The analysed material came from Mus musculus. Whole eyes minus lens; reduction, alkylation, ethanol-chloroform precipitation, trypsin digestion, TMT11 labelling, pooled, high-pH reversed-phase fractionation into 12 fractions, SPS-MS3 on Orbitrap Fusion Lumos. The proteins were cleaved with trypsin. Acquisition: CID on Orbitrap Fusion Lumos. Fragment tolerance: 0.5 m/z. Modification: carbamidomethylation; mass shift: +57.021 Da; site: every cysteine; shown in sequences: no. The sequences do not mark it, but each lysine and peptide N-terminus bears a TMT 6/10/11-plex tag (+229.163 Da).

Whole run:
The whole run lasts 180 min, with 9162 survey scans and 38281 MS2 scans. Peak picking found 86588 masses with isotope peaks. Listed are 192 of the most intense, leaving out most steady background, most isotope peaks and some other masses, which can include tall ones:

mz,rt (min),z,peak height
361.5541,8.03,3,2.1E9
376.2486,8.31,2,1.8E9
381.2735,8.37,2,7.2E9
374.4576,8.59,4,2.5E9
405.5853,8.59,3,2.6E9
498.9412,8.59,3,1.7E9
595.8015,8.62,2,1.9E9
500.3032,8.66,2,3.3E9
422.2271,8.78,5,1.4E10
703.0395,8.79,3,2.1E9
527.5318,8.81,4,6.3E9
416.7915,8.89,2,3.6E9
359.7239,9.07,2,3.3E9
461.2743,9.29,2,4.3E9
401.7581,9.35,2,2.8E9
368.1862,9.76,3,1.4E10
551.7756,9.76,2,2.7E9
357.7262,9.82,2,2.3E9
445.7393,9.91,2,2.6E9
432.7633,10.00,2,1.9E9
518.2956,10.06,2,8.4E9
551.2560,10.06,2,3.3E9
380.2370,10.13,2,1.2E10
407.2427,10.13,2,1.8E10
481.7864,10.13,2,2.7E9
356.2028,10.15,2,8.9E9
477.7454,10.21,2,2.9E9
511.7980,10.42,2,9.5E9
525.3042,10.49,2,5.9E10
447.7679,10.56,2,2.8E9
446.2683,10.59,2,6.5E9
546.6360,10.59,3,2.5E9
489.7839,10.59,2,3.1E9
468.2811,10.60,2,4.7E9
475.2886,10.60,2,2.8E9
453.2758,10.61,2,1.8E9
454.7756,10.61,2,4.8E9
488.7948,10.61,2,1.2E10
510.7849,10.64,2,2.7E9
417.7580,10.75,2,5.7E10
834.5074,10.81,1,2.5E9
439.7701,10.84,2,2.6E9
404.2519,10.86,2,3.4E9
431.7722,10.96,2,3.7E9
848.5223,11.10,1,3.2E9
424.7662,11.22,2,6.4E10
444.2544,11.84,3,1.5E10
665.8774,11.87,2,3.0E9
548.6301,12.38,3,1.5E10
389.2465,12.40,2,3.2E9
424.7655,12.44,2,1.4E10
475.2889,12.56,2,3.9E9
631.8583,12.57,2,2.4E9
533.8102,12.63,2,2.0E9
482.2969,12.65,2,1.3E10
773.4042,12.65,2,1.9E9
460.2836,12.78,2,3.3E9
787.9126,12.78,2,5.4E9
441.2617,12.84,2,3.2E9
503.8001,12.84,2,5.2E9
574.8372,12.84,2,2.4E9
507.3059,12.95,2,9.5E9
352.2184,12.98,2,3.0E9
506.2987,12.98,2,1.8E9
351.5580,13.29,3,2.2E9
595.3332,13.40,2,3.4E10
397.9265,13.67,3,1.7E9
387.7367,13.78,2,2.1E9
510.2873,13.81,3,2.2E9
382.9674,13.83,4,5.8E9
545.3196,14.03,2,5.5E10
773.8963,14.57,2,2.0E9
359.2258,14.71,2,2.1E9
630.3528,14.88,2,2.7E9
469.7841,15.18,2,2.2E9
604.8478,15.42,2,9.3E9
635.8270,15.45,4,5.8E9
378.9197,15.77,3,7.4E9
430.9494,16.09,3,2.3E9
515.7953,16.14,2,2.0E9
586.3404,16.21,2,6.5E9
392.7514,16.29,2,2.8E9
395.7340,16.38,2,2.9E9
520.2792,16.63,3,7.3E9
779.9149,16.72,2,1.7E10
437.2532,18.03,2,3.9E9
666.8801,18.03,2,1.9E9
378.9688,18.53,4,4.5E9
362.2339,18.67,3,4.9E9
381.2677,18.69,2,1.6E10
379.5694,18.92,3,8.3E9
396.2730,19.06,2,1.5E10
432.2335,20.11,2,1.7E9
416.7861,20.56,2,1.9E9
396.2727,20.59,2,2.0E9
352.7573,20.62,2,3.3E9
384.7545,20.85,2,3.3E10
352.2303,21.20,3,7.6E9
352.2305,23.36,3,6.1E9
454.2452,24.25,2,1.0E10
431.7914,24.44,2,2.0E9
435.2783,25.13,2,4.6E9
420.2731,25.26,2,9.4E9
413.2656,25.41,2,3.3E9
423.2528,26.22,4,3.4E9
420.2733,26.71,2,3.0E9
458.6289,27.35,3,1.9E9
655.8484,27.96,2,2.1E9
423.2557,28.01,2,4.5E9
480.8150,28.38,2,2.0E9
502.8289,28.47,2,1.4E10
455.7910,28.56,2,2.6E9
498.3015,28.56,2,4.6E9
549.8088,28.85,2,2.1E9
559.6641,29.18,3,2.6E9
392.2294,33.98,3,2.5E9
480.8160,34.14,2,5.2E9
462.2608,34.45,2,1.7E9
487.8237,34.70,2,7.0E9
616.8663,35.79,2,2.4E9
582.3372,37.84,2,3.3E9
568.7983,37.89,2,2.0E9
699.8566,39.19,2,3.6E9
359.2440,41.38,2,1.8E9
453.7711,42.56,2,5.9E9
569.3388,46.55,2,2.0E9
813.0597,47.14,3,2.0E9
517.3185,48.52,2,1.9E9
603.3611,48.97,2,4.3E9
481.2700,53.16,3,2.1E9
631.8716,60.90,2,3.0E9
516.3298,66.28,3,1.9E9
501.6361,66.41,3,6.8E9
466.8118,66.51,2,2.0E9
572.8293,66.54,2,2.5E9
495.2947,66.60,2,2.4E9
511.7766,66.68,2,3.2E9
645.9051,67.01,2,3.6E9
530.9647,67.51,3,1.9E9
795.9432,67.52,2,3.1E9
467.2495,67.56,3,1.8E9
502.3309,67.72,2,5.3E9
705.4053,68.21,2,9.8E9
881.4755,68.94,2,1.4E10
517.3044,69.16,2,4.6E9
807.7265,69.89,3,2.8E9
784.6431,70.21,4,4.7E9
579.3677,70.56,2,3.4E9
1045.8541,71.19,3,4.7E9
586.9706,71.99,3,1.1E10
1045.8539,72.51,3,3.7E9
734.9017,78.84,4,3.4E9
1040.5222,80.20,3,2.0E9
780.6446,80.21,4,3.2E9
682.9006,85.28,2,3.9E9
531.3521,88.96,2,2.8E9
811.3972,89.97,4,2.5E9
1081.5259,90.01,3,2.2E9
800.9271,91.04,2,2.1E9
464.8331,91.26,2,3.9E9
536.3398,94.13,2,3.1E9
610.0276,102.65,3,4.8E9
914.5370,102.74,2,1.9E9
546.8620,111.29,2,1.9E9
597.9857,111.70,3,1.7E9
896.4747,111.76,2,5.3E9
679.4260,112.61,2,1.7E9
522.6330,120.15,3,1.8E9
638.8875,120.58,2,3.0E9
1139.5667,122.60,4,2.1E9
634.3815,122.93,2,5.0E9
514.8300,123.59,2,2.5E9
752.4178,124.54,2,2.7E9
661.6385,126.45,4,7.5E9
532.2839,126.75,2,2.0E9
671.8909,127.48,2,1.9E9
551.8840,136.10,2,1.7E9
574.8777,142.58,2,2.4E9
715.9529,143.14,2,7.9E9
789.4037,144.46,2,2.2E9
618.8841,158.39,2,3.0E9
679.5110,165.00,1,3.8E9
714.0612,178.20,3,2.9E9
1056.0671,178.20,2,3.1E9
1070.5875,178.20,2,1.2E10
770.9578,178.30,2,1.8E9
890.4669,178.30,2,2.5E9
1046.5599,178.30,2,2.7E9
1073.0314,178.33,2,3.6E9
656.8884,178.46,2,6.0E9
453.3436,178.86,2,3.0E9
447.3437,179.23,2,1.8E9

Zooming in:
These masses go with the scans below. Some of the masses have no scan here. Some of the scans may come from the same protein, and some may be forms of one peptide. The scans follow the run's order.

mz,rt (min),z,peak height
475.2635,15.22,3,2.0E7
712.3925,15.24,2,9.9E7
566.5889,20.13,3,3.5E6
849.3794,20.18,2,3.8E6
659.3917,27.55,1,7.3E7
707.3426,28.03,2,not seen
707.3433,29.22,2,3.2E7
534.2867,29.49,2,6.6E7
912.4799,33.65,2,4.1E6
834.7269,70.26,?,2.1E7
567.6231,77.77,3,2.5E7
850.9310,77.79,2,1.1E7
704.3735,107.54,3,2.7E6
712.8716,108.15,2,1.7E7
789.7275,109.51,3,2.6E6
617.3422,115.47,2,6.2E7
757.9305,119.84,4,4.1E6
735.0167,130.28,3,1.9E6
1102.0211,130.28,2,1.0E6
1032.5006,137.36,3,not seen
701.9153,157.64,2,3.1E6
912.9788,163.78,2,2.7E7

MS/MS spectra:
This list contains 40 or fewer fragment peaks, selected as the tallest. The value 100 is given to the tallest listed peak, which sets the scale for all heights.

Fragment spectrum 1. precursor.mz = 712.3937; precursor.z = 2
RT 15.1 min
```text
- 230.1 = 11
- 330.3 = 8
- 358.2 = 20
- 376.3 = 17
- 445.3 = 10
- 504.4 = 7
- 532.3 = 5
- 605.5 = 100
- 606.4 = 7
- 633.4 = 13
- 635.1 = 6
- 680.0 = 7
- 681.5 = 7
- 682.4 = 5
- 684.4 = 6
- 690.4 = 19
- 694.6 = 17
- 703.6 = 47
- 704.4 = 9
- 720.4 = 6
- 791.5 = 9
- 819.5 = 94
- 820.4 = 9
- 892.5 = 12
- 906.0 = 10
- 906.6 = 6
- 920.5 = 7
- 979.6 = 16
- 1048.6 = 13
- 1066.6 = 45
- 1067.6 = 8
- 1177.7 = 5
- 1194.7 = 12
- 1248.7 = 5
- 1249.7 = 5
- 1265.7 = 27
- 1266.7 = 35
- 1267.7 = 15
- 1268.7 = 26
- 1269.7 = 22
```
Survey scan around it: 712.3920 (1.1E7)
Possible peptides:
1. QSSTADTQK (99%)
Source protein: Nuclear mitotic apparatus protein 1 (Numa1, E9Q7G0)
Peaks accounted for: 376.3 is y1 +K, 605.5 is y3 +TQ, 720.4 is y4 +D, 791.5 is y5 +A, 892.5 is y6 +T, 979.6 is y7 +S, 1066.6 is y8 +S, 358.2 is b1 +Q, 445.3 is b2 +S, 532.3 is b3 +S, 633.4 is b4 +T, 819.5 is b6 +AD, 920.5 is b7 +T, 1048.6 is b8 +Q, 330.3 is a1, 703.6 is parent-H2O++, 606.4 is y3 iso1, 820.4 is b6 iso1, 1067.6 is y8 iso1

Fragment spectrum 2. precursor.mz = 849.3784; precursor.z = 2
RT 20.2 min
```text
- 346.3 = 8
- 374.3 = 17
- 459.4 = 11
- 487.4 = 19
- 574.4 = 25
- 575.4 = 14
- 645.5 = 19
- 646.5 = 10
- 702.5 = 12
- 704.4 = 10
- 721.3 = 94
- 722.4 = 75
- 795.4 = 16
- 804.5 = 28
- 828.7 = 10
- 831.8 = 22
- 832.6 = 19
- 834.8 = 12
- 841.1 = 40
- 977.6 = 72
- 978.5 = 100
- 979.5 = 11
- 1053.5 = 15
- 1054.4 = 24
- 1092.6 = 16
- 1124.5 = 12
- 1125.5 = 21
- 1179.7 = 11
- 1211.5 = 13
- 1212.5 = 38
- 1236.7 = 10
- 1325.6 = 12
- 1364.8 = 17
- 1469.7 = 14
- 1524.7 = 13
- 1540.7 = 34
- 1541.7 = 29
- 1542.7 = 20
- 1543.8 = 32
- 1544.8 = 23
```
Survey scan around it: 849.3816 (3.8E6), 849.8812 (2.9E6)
Possible peptides:
1. GSLSAGCDNSGQCR (90%)
Source protein: Laminin subunit gamma-2 (Lamc2, Q61092)
Peaks accounted for: 721.3 is y6, 1053.5 is y9 +GCD, 1124.5 is y10 +A, 1211.5 is y11 +S, 374.3 is b2 +GS, 487.4 is b3 +L, 574.4 is b4 +S, 645.5 is b5 +A, 702.5 is b6 +G, 977.6 is b8 +CD, 704.4 is y6-NH3, 346.3 is a2, 459.4 is a3, 646.5 is b5 iso1

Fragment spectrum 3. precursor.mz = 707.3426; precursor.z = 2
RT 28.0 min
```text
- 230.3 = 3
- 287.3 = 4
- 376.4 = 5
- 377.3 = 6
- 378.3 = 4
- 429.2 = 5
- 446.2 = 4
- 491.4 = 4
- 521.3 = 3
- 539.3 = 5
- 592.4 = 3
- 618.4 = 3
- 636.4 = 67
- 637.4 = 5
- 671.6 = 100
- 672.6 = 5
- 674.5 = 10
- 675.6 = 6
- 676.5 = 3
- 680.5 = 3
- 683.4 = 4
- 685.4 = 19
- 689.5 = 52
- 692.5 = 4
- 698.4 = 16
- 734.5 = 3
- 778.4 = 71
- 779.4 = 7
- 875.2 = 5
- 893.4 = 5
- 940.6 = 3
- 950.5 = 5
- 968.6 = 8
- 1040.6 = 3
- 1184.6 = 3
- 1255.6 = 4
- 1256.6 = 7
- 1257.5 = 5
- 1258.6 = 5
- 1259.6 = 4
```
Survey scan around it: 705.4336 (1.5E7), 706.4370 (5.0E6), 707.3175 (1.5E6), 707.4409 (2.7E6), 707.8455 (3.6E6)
Possible peptides:
1. GSFDGSSTPSSR (90%)
Source protein: Rhodopsin kinase GRK1 (Grk1, Q9WVL4)
Peaks accounted for: 446.2 is y4, 778.4 is y8, 893.4 is y9 +D, 1040.6 is y10 +F, 287.3 is b1 +G, 521.3 is b3 +SF, 636.4 is b4 +D, 968.6 is b8, 429.2 is y4-NH3, 618.4 is b4-H2O, 950.5 is b8-H2O, 940.6 is a8, 698.4 is parent-H2O++, 637.4 is b4 iso1, 779.4 is y8 iso1

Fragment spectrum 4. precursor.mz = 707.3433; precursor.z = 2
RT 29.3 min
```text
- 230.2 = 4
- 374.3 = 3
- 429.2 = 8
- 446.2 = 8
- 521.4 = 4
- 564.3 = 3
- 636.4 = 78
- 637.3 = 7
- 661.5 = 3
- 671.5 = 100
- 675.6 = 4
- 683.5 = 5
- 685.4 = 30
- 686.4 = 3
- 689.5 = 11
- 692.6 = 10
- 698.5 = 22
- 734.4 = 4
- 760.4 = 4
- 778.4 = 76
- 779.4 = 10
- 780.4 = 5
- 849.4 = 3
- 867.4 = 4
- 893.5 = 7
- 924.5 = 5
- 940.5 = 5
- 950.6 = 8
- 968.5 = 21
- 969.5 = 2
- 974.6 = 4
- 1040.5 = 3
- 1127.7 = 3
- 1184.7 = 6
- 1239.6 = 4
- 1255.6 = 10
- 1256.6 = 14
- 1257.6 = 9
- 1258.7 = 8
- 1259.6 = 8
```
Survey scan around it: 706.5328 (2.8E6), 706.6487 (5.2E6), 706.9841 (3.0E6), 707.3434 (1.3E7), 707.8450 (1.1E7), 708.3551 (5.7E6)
Same precursor as scan 3. Shared peaks include that scan's b3, b4, b8, y4, y8, y9 and y10.
Possible peptides:
1. GSFDGSSTPSSR (99%)
Source protein: Rhodopsin kinase GRK1 (Grk1, Q9WVL4)
Peaks accounted for: 446.2 is y4, 778.4 is y8, 893.5 is y9 +D, 1040.5 is y10 +F, 564.3 is y11++ +S, 374.3 is b2 +GS, 521.4 is b3 +F, 636.4 is b4 +D, 780.4 is b6 +GS, 867.4 is b7 +S, 968.5 is b8 +T, 1239.6 is b11 +PSS, 429.2 is y4-NH3, 760.4 is y8-H2O, 849.4 is b7-H2O, 950.6 is b8-H2O, 940.5 is a8, 698.5 is parent-H2O++, 637.3 is b4 iso1, 779.4 is y8 iso1, 969.5 is b8 iso1

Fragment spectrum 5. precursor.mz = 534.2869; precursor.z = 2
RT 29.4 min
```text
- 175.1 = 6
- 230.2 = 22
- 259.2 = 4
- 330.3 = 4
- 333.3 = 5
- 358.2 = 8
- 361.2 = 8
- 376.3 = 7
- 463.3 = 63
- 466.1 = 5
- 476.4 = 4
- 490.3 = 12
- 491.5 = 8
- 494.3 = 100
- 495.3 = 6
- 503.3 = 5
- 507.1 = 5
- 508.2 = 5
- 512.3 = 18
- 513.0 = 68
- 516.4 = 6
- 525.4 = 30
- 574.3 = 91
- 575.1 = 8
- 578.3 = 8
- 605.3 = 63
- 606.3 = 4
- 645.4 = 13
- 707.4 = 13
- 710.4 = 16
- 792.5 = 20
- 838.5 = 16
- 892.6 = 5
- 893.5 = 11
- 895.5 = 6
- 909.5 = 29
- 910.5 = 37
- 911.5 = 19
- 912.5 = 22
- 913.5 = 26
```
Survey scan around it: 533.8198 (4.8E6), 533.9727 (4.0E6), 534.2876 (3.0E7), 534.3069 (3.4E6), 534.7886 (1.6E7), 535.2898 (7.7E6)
Possible peptides:
1. QTDAFTR (98%)
Source protein: Laminin subunit gamma-2 (Lamc2, Q61092)
Peaks accounted for: 175.1 is y1 +R, 494.3 is y4 +AFT, 710.4 is y6 +TD, 358.2 is b1 +Q, 574.3 is b3 +TD, 645.4 is b4 +A, 792.5 is b5 +F, 893.5 is b6 +T, 259.2 is y2-NH3, 476.4 is y4-H2O, 330.3 is a1, 525.4 is parent-H2O++, 495.3 is y4 iso1

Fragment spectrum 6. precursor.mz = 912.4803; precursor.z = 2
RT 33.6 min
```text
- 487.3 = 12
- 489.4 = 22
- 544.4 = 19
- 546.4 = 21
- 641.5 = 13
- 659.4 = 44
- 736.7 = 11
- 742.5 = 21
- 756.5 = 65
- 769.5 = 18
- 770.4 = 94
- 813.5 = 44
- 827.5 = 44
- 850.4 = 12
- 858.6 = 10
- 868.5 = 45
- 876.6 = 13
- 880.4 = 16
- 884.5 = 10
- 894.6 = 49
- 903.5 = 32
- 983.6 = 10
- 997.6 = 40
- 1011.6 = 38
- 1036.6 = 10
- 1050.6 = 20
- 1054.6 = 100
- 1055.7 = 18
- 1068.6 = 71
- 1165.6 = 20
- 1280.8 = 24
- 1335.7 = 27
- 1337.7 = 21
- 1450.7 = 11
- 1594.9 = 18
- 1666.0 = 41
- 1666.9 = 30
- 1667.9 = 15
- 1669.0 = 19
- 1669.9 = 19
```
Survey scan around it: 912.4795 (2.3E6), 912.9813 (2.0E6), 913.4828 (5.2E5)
Possible peptides:
1. GTPGEPGADGPP(+15.99)GP(+15.99)K (90%)
Source protein: Collagen alpha-3(VI) chain (Col6a3, E9PWQ3)
Peaks accounted for: 489.4 is y2 +P(+15.99)K, 546.4 is y3 +G, 659.4 is y4 +P(+15.99), 756.5 is y5 +P, 813.5 is y6 +G, 769.5 is y14++, 1011.6 is b9, 1068.6 is b10 +G, 1165.6 is b11 +P, 1335.7 is b13 +P(+15.99)G, 641.5 is y4-H2O, 1050.6 is b10-H2O, 903.5 is parent-H2O++

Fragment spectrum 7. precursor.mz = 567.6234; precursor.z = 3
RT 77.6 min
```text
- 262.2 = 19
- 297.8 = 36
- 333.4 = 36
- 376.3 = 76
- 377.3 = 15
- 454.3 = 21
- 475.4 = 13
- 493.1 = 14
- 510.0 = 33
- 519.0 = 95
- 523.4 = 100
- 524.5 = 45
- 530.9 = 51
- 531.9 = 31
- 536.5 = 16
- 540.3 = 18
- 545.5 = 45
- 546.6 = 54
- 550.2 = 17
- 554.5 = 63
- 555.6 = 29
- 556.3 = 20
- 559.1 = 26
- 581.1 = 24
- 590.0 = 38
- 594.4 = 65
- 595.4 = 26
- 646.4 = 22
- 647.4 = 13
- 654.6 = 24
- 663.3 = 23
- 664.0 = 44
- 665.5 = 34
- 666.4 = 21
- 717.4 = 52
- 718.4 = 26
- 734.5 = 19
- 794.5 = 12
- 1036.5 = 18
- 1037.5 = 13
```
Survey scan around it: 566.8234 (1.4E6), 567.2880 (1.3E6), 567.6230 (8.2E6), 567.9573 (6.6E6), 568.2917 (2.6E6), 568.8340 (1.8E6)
Possible peptides:
1. EGTEAW(+3.99)EAAM(+15.99)K (90%)
Source protein: Cytoplasmic dynein 1 heavy chain 1 (Dync1h1, Q9JHU4)
Peaks accounted for: 376.3 is y1 +K, 523.4 is y2 +M(+15.99), 262.2 is y2++, 594.4 is y3 +A, 297.8 is y3++, 665.5 is y4 +A, 333.4 is y4++, 794.5 is y5 +E, 493.1 is y6++ +W(+3.99), 646.4 is b4, 717.4 is b5 +A, 454.3 is b6++ +W(+3.99), 1036.5 is b7 +E, 519.0 is b7++, 554.5 is b8++ +A, 590.0 is b9++ +A, 510.0 is b7-H2O++, 545.5 is b8-H2O++, 581.1 is b9-H2O++, 654.6 is b10-H2O++, 377.3 is y1 iso1, 524.5 is y2 iso1, 595.4 is y3 iso1, 718.4 is b5 iso1, 1037.5 is b7 iso1

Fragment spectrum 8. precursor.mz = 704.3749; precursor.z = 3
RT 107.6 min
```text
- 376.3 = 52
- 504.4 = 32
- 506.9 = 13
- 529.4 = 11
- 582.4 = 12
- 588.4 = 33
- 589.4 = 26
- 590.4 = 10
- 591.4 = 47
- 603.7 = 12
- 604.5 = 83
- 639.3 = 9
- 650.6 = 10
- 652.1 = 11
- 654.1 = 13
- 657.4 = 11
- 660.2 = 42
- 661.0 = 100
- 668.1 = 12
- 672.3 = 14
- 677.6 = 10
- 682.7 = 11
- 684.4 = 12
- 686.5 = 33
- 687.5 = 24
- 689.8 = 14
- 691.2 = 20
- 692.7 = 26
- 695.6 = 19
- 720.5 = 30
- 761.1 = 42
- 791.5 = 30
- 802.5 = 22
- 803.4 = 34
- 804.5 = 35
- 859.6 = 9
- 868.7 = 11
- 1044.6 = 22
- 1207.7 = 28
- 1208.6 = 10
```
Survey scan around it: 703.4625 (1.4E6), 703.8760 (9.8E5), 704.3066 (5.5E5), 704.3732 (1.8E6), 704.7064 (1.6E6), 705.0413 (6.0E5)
Possible peptides:
1. GLEQGSDAGYLAESQK (99%)
Source protein: Trifunctional enzyme subunit alpha, mitochondrial (Hadha, Q8BMS1)
Peaks accounted for: 376.3 is y1 +K, 504.4 is y2 +Q, 591.4 is y3 +S, 720.5 is y4 +E, 791.5 is y5 +A, 529.4 is b3 +GLE, 657.4 is b4 +Q, 1044.6 is b9, 1207.7 is b10 +Y, 604.5 is b10++, 661.0 is b11++ +L, 761.1 is b13++ +AE, 804.5 is b14++ +S, 868.7 is b15++ +Q, 639.3 is b4-H2O, 859.6 is b15-H2O++, 1208.6 is b10 iso1

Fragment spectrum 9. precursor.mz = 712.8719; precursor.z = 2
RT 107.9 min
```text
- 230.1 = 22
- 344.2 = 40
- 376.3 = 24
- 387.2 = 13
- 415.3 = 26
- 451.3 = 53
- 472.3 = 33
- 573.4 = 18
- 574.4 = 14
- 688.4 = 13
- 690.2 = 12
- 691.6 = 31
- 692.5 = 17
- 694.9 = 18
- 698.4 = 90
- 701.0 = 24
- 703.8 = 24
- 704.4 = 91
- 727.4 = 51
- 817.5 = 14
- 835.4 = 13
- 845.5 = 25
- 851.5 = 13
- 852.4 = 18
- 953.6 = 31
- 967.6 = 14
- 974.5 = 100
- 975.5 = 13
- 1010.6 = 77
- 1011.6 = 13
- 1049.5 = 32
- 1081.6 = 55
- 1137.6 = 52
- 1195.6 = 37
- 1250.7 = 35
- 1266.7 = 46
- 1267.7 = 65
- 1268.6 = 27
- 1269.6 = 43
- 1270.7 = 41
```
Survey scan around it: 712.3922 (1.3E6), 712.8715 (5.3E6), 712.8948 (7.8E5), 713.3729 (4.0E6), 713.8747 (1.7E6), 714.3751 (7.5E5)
Possible peptides:
1. NAGPEFQ(+0.98)YIR (99%)
Source protein: Collagen alpha-3(VI) chain (Col6a3, E9PWQ3)
Peaks accounted for: 451.3 is y3 +YIR, 727.4 is y5 +FQ(+0.98), 953.6 is y7 +PE, 1010.6 is y8 +G, 1081.6 is y9 +A, 344.2 is b1 +N, 415.3 is b2 +A, 472.3 is b3 +G, 698.4 is b5 +PE, 845.5 is b6 +F, 974.5 is b7 +Q(+0.98), 1137.6 is b8 +Y, 1250.7 is b9 +I, 387.2 is a2, 703.8 is parent-H2O++, 975.5 is b7 iso1, 1011.6 is y8 iso1

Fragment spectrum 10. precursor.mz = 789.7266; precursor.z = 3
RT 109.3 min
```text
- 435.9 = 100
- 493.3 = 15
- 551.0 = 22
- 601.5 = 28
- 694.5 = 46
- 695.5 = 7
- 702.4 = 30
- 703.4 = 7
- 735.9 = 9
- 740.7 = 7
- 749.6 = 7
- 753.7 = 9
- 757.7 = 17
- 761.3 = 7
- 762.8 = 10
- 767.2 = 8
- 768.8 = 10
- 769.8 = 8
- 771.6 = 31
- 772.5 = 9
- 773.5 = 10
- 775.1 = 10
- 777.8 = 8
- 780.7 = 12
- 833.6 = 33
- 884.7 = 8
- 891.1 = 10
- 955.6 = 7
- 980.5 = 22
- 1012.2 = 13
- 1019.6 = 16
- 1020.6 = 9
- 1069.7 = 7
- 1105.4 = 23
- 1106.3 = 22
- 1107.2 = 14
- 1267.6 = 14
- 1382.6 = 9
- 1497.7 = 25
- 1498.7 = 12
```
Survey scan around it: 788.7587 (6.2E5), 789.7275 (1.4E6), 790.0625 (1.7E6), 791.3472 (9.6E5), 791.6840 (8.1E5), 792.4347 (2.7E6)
Possible peptides:
1. DIEDYDTADDDLRPQK (99%)
Source protein: Rhodopsin kinase GRK1 (Grk1, Q9WVL4)
Peaks accounted for: 601.5 is y3 +PQK, 757.7 is y4 +R, 435.9 is y5++ +L, 493.3 is y6++ +D, 551.0 is y7++ +D, 694.5 is y10++ +TAD, 833.6 is y12++ +YD, 891.1 is y13++ +D, 955.6 is y14++ +E, 1012.2 is y15++ +I, 702.4 is b4, 980.5 is b6 +YD, 1267.6 is b9 +TAD, 1382.6 is b10 +D, 1497.7 is b11 +D, 749.6 is b11++, 703.4 is b4 iso1, 1498.7 is b11 iso1

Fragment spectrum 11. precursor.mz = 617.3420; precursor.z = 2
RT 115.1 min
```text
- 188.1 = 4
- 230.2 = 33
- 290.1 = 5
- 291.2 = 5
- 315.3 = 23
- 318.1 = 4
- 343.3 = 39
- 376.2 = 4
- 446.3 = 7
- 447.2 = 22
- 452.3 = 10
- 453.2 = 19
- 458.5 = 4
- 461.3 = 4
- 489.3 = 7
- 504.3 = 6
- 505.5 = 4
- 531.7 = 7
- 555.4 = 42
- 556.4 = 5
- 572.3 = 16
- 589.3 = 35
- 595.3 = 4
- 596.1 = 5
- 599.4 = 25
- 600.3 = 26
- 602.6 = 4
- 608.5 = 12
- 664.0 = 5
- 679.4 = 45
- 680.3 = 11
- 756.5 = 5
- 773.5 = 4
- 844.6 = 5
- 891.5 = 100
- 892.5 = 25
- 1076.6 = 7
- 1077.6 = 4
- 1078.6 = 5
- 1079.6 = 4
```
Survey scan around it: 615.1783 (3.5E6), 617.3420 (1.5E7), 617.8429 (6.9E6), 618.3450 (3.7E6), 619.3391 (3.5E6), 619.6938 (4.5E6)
Possible peptides:
1. IPDFAANTR (95%)
Source protein: Lacrein (Gm1553, Q66VB7)
Peaks accounted for: 461.3 is y4, 679.4 is y6 +FA, 891.5 is y8 +PD, 446.3 is y8++, 343.3 is b1 +I, 555.4 is b3 +PD, 773.5 is b5 +FA, 844.6 is b6 +A, 315.3 is a1, 608.5 is parent-H2O++, 556.4 is b3 iso1, 680.3 is y6 iso1, 892.5 is y8 iso1

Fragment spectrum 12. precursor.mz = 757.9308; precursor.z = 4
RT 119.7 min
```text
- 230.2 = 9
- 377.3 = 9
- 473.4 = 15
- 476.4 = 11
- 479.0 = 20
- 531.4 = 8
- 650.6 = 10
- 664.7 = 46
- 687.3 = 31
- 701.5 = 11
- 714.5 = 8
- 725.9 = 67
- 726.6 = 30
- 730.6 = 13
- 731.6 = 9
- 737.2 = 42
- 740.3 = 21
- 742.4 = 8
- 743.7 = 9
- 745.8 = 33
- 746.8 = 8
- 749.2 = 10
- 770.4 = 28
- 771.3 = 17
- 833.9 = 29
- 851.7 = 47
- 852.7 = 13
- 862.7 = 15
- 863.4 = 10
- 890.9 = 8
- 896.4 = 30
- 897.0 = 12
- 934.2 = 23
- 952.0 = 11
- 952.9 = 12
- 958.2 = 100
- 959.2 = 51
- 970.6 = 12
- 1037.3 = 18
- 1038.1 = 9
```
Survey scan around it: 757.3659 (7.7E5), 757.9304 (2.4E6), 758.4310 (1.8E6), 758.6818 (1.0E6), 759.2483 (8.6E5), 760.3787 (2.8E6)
Possible peptides:
1. LTSPAAAEKPDLAGYEAQGARPK (90%)
Source protein: G-protein-signaling modulator 1 (Gpsm1, Q6IR34)
Peaks accounted for: 473.4 is y2 +PK, 479.0 is y7++, 745.8 is y12++, 851.7 is y14++ +PD, 687.3 is y15+++ +K, 896.4 is y22+++, 531.4 is b3 +LTS, 970.6 is b8, 664.7 is b9++ +K, 1037.3 is b16++, 770.4 is b6 or b11++, 862.7 is b13++ or y21+++

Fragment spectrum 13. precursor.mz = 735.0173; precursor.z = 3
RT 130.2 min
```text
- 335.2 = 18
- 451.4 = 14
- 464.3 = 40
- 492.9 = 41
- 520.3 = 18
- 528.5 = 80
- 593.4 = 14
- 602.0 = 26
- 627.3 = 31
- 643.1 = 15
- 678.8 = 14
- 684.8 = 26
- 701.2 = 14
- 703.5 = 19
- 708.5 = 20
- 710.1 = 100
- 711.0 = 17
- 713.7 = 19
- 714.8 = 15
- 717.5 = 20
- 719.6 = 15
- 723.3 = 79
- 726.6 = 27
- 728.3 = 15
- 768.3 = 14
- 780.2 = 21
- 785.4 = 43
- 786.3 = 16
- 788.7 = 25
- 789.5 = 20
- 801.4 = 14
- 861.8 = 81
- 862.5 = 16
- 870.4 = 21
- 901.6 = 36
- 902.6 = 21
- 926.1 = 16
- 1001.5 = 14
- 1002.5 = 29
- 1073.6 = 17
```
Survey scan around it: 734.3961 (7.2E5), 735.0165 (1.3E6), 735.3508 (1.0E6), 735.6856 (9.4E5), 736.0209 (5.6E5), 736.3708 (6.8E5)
Possible peptides:
1. SLSVDGLTAEDTGTYECR (99%)
Source protein: Basigin (Bsg, P18572)
Peaks accounted for: 335.2 is y2 +CR, 464.3 is y3 +E, 627.3 is y4 +Y, 728.3 is y5 +T, 785.4 is y6 +G, 1001.5 is y8 +DT, 708.5 is y12++, 901.6 is b7, 1002.5 is b8 +T, 1073.6 is b9 +A, 602.0 is b10++ +E, 710.1 is b12++ +DT, 870.4 is b15++ +GTY, 768.3 is y6-NH3, 528.5 is b9-H2O++, 780.2 is b14-H2O++, 861.8 is b15-H2O++, 926.1 is b16-H2O++, 703.5 is a5, 786.3 is y6 iso1, 902.6 is b7 iso1

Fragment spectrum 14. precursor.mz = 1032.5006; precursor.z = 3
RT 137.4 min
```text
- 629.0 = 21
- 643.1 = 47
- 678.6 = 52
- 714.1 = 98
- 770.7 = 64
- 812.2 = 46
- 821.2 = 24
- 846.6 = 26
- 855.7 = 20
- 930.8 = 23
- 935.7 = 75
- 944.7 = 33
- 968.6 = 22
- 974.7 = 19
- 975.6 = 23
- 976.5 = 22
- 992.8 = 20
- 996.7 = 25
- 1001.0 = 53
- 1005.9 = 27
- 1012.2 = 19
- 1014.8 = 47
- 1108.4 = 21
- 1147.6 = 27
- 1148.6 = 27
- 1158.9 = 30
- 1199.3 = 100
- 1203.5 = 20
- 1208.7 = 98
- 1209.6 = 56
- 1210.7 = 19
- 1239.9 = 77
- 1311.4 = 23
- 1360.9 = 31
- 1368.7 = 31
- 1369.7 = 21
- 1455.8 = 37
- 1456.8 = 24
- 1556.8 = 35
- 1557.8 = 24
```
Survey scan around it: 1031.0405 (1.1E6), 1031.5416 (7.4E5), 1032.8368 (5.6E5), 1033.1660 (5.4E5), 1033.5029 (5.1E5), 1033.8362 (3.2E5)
Possible peptides:
1. PGFGGLNCDHAALTSCPACYNQVK (99%)
Source protein: Laminin subunit gamma-2 (Lamc2, Q61092)
Peaks accounted for: 1208.7 is y8, 1368.7 is y9 +C, 1455.8 is y10 +S, 1556.8 is y11 +T, 1147.6 is b9, 643.1 is b10++ +H, 678.6 is b11++ +A, 714.1 is b12++ +A, 770.7 is b13++ +L, 821.2 is b14++ +T, 944.7 is b16++ +SC, 1108.4 is b19++ +PAC, 1311.4 is b22++ +YNQ, 1360.9 is b23++ +V, 935.7 is b16-H2O++, 1209.6 is y8 iso1, 1369.7 is y9 iso1, 1456.8 is y10 iso1, 1557.8 is y11 iso1

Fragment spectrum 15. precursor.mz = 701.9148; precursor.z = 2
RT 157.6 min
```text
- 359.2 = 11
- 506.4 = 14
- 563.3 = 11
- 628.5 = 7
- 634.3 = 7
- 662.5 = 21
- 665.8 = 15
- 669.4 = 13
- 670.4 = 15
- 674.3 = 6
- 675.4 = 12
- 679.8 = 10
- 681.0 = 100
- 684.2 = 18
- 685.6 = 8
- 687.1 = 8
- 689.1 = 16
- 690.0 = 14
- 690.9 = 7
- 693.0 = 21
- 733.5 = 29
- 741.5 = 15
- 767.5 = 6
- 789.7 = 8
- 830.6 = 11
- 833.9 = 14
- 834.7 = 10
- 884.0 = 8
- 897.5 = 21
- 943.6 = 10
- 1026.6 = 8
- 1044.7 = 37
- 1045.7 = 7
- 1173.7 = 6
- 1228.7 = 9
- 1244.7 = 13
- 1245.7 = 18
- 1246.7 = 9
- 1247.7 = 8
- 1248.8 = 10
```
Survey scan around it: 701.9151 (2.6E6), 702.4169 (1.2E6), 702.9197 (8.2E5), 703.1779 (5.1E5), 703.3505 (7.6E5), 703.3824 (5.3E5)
Possible peptides:
1. Q(+0.98)FGVAPLTIAR (98%)
Source protein: Collagen alpha-3(VI) chain (Col6a3, E9PWQ3)
Peaks accounted for: 670.4 is y6, 741.5 is y7 +A, 897.5 is y9 +GV, 1044.7 is y10 +F, 506.4 is b2 +Q(+0.98)F, 563.3 is b3 +G, 662.5 is b4 +V, 733.5 is b5 +A, 830.6 is b6 +P, 943.6 is b7 +L, 1228.7 is b10 +TIA, 634.3 is a4, 359.2 is b1 or y3, 1026.6 is b8-H2O or y10-H2O, 693.0 is parent-H2O++, 1045.7 is y10 iso1

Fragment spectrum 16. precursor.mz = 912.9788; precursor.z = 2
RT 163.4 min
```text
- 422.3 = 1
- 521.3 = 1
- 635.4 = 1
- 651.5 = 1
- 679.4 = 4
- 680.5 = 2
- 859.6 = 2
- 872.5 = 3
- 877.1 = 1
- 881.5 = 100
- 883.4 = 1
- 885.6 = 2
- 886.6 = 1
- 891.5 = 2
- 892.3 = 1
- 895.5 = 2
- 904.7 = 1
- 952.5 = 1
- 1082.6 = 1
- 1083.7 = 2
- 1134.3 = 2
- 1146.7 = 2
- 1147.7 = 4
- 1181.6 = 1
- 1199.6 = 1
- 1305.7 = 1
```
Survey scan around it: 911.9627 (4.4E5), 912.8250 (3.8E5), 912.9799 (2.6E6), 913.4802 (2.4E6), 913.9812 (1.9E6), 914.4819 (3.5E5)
Possible peptides:
1. GYAGTPGFM(+15.99)APELLR (60%)
2. anything else (40%)
Source protein: Rhodopsin kinase GRK1 (Grk1, Q9WVL4), if the peptide is right
Peaks accounted for: 679.4 is b5

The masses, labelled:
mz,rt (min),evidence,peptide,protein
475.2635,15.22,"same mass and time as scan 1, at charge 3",QSSTADTQK,Numa1
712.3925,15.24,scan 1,QSSTADTQK,Numa1
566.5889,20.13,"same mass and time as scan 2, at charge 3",GSLSAGCDNSGQCR,Lamc2
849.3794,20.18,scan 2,GSLSAGCDNSGQCR,Lamc2
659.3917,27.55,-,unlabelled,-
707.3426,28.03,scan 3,GSFDGSSTPSSR,Grk1
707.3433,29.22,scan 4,GSFDGSSTPSSR,Grk1
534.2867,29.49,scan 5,QTDAFTR,Lamc2
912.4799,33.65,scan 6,GTPGEPGADGPP(+15.99)GP(+15.99)K,Col6a3
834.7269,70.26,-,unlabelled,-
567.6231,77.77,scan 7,EGTEAW(+3.99)EAAM(+15.99)K,Dync1h1
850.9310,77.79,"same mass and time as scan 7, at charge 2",EGTEAW(+3.99)EAAM(+15.99)K,Dync1h1
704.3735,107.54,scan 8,GLEQGSDAGYLAESQK,Hadha
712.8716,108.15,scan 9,NAGPEFQ(+0.98)YIR,Col6a3
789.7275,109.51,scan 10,DIEDYDTADDDLRPQK,Grk1
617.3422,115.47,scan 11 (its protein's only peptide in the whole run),IPDFAANTR,Lacrein (Q66VB7) (rests on one peptide)
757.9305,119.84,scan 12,LTSPAAAEKPDLAGYEAQGARPK,Gpsm1
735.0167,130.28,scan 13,SLSVDGLTAEDTGTYECR,Bsg
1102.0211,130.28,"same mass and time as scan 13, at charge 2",SLSVDGLTAEDTGTYECR,Bsg
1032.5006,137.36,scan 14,PGFGGLNCDHAALTSCPACYNQVK,Lamc2
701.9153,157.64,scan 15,Q(+0.98)FGVAPLTIAR,Col6a3
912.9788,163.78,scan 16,GYAGTPGFM(+15.99)APELLR (uncertain),"Grk1, if the peptide is right"

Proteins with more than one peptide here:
- Scans 2, 5 and 14: 3 peptides of Laminin subunit gamma-2 (Lamc2, Q61092). These scans cover residues 90-103, 595-618 and 887-893 of its 1191 residues.
- Scans 3, 4 and 10: 2 peptides of Rhodopsin kinase GRK1 (Grk1, Q9WVL4). These scans cover residues 20-31 and 91-106 of its 564 residues. Scan 16 may belong here too.
- Scans 6, 9 and 15: 3 peptides of Collagen alpha-3(VI) chain (Col6a3, E9PWQ3). These scans cover residues 1240-1249, 1358-1368 and 2320-2334 of its 3284 residues.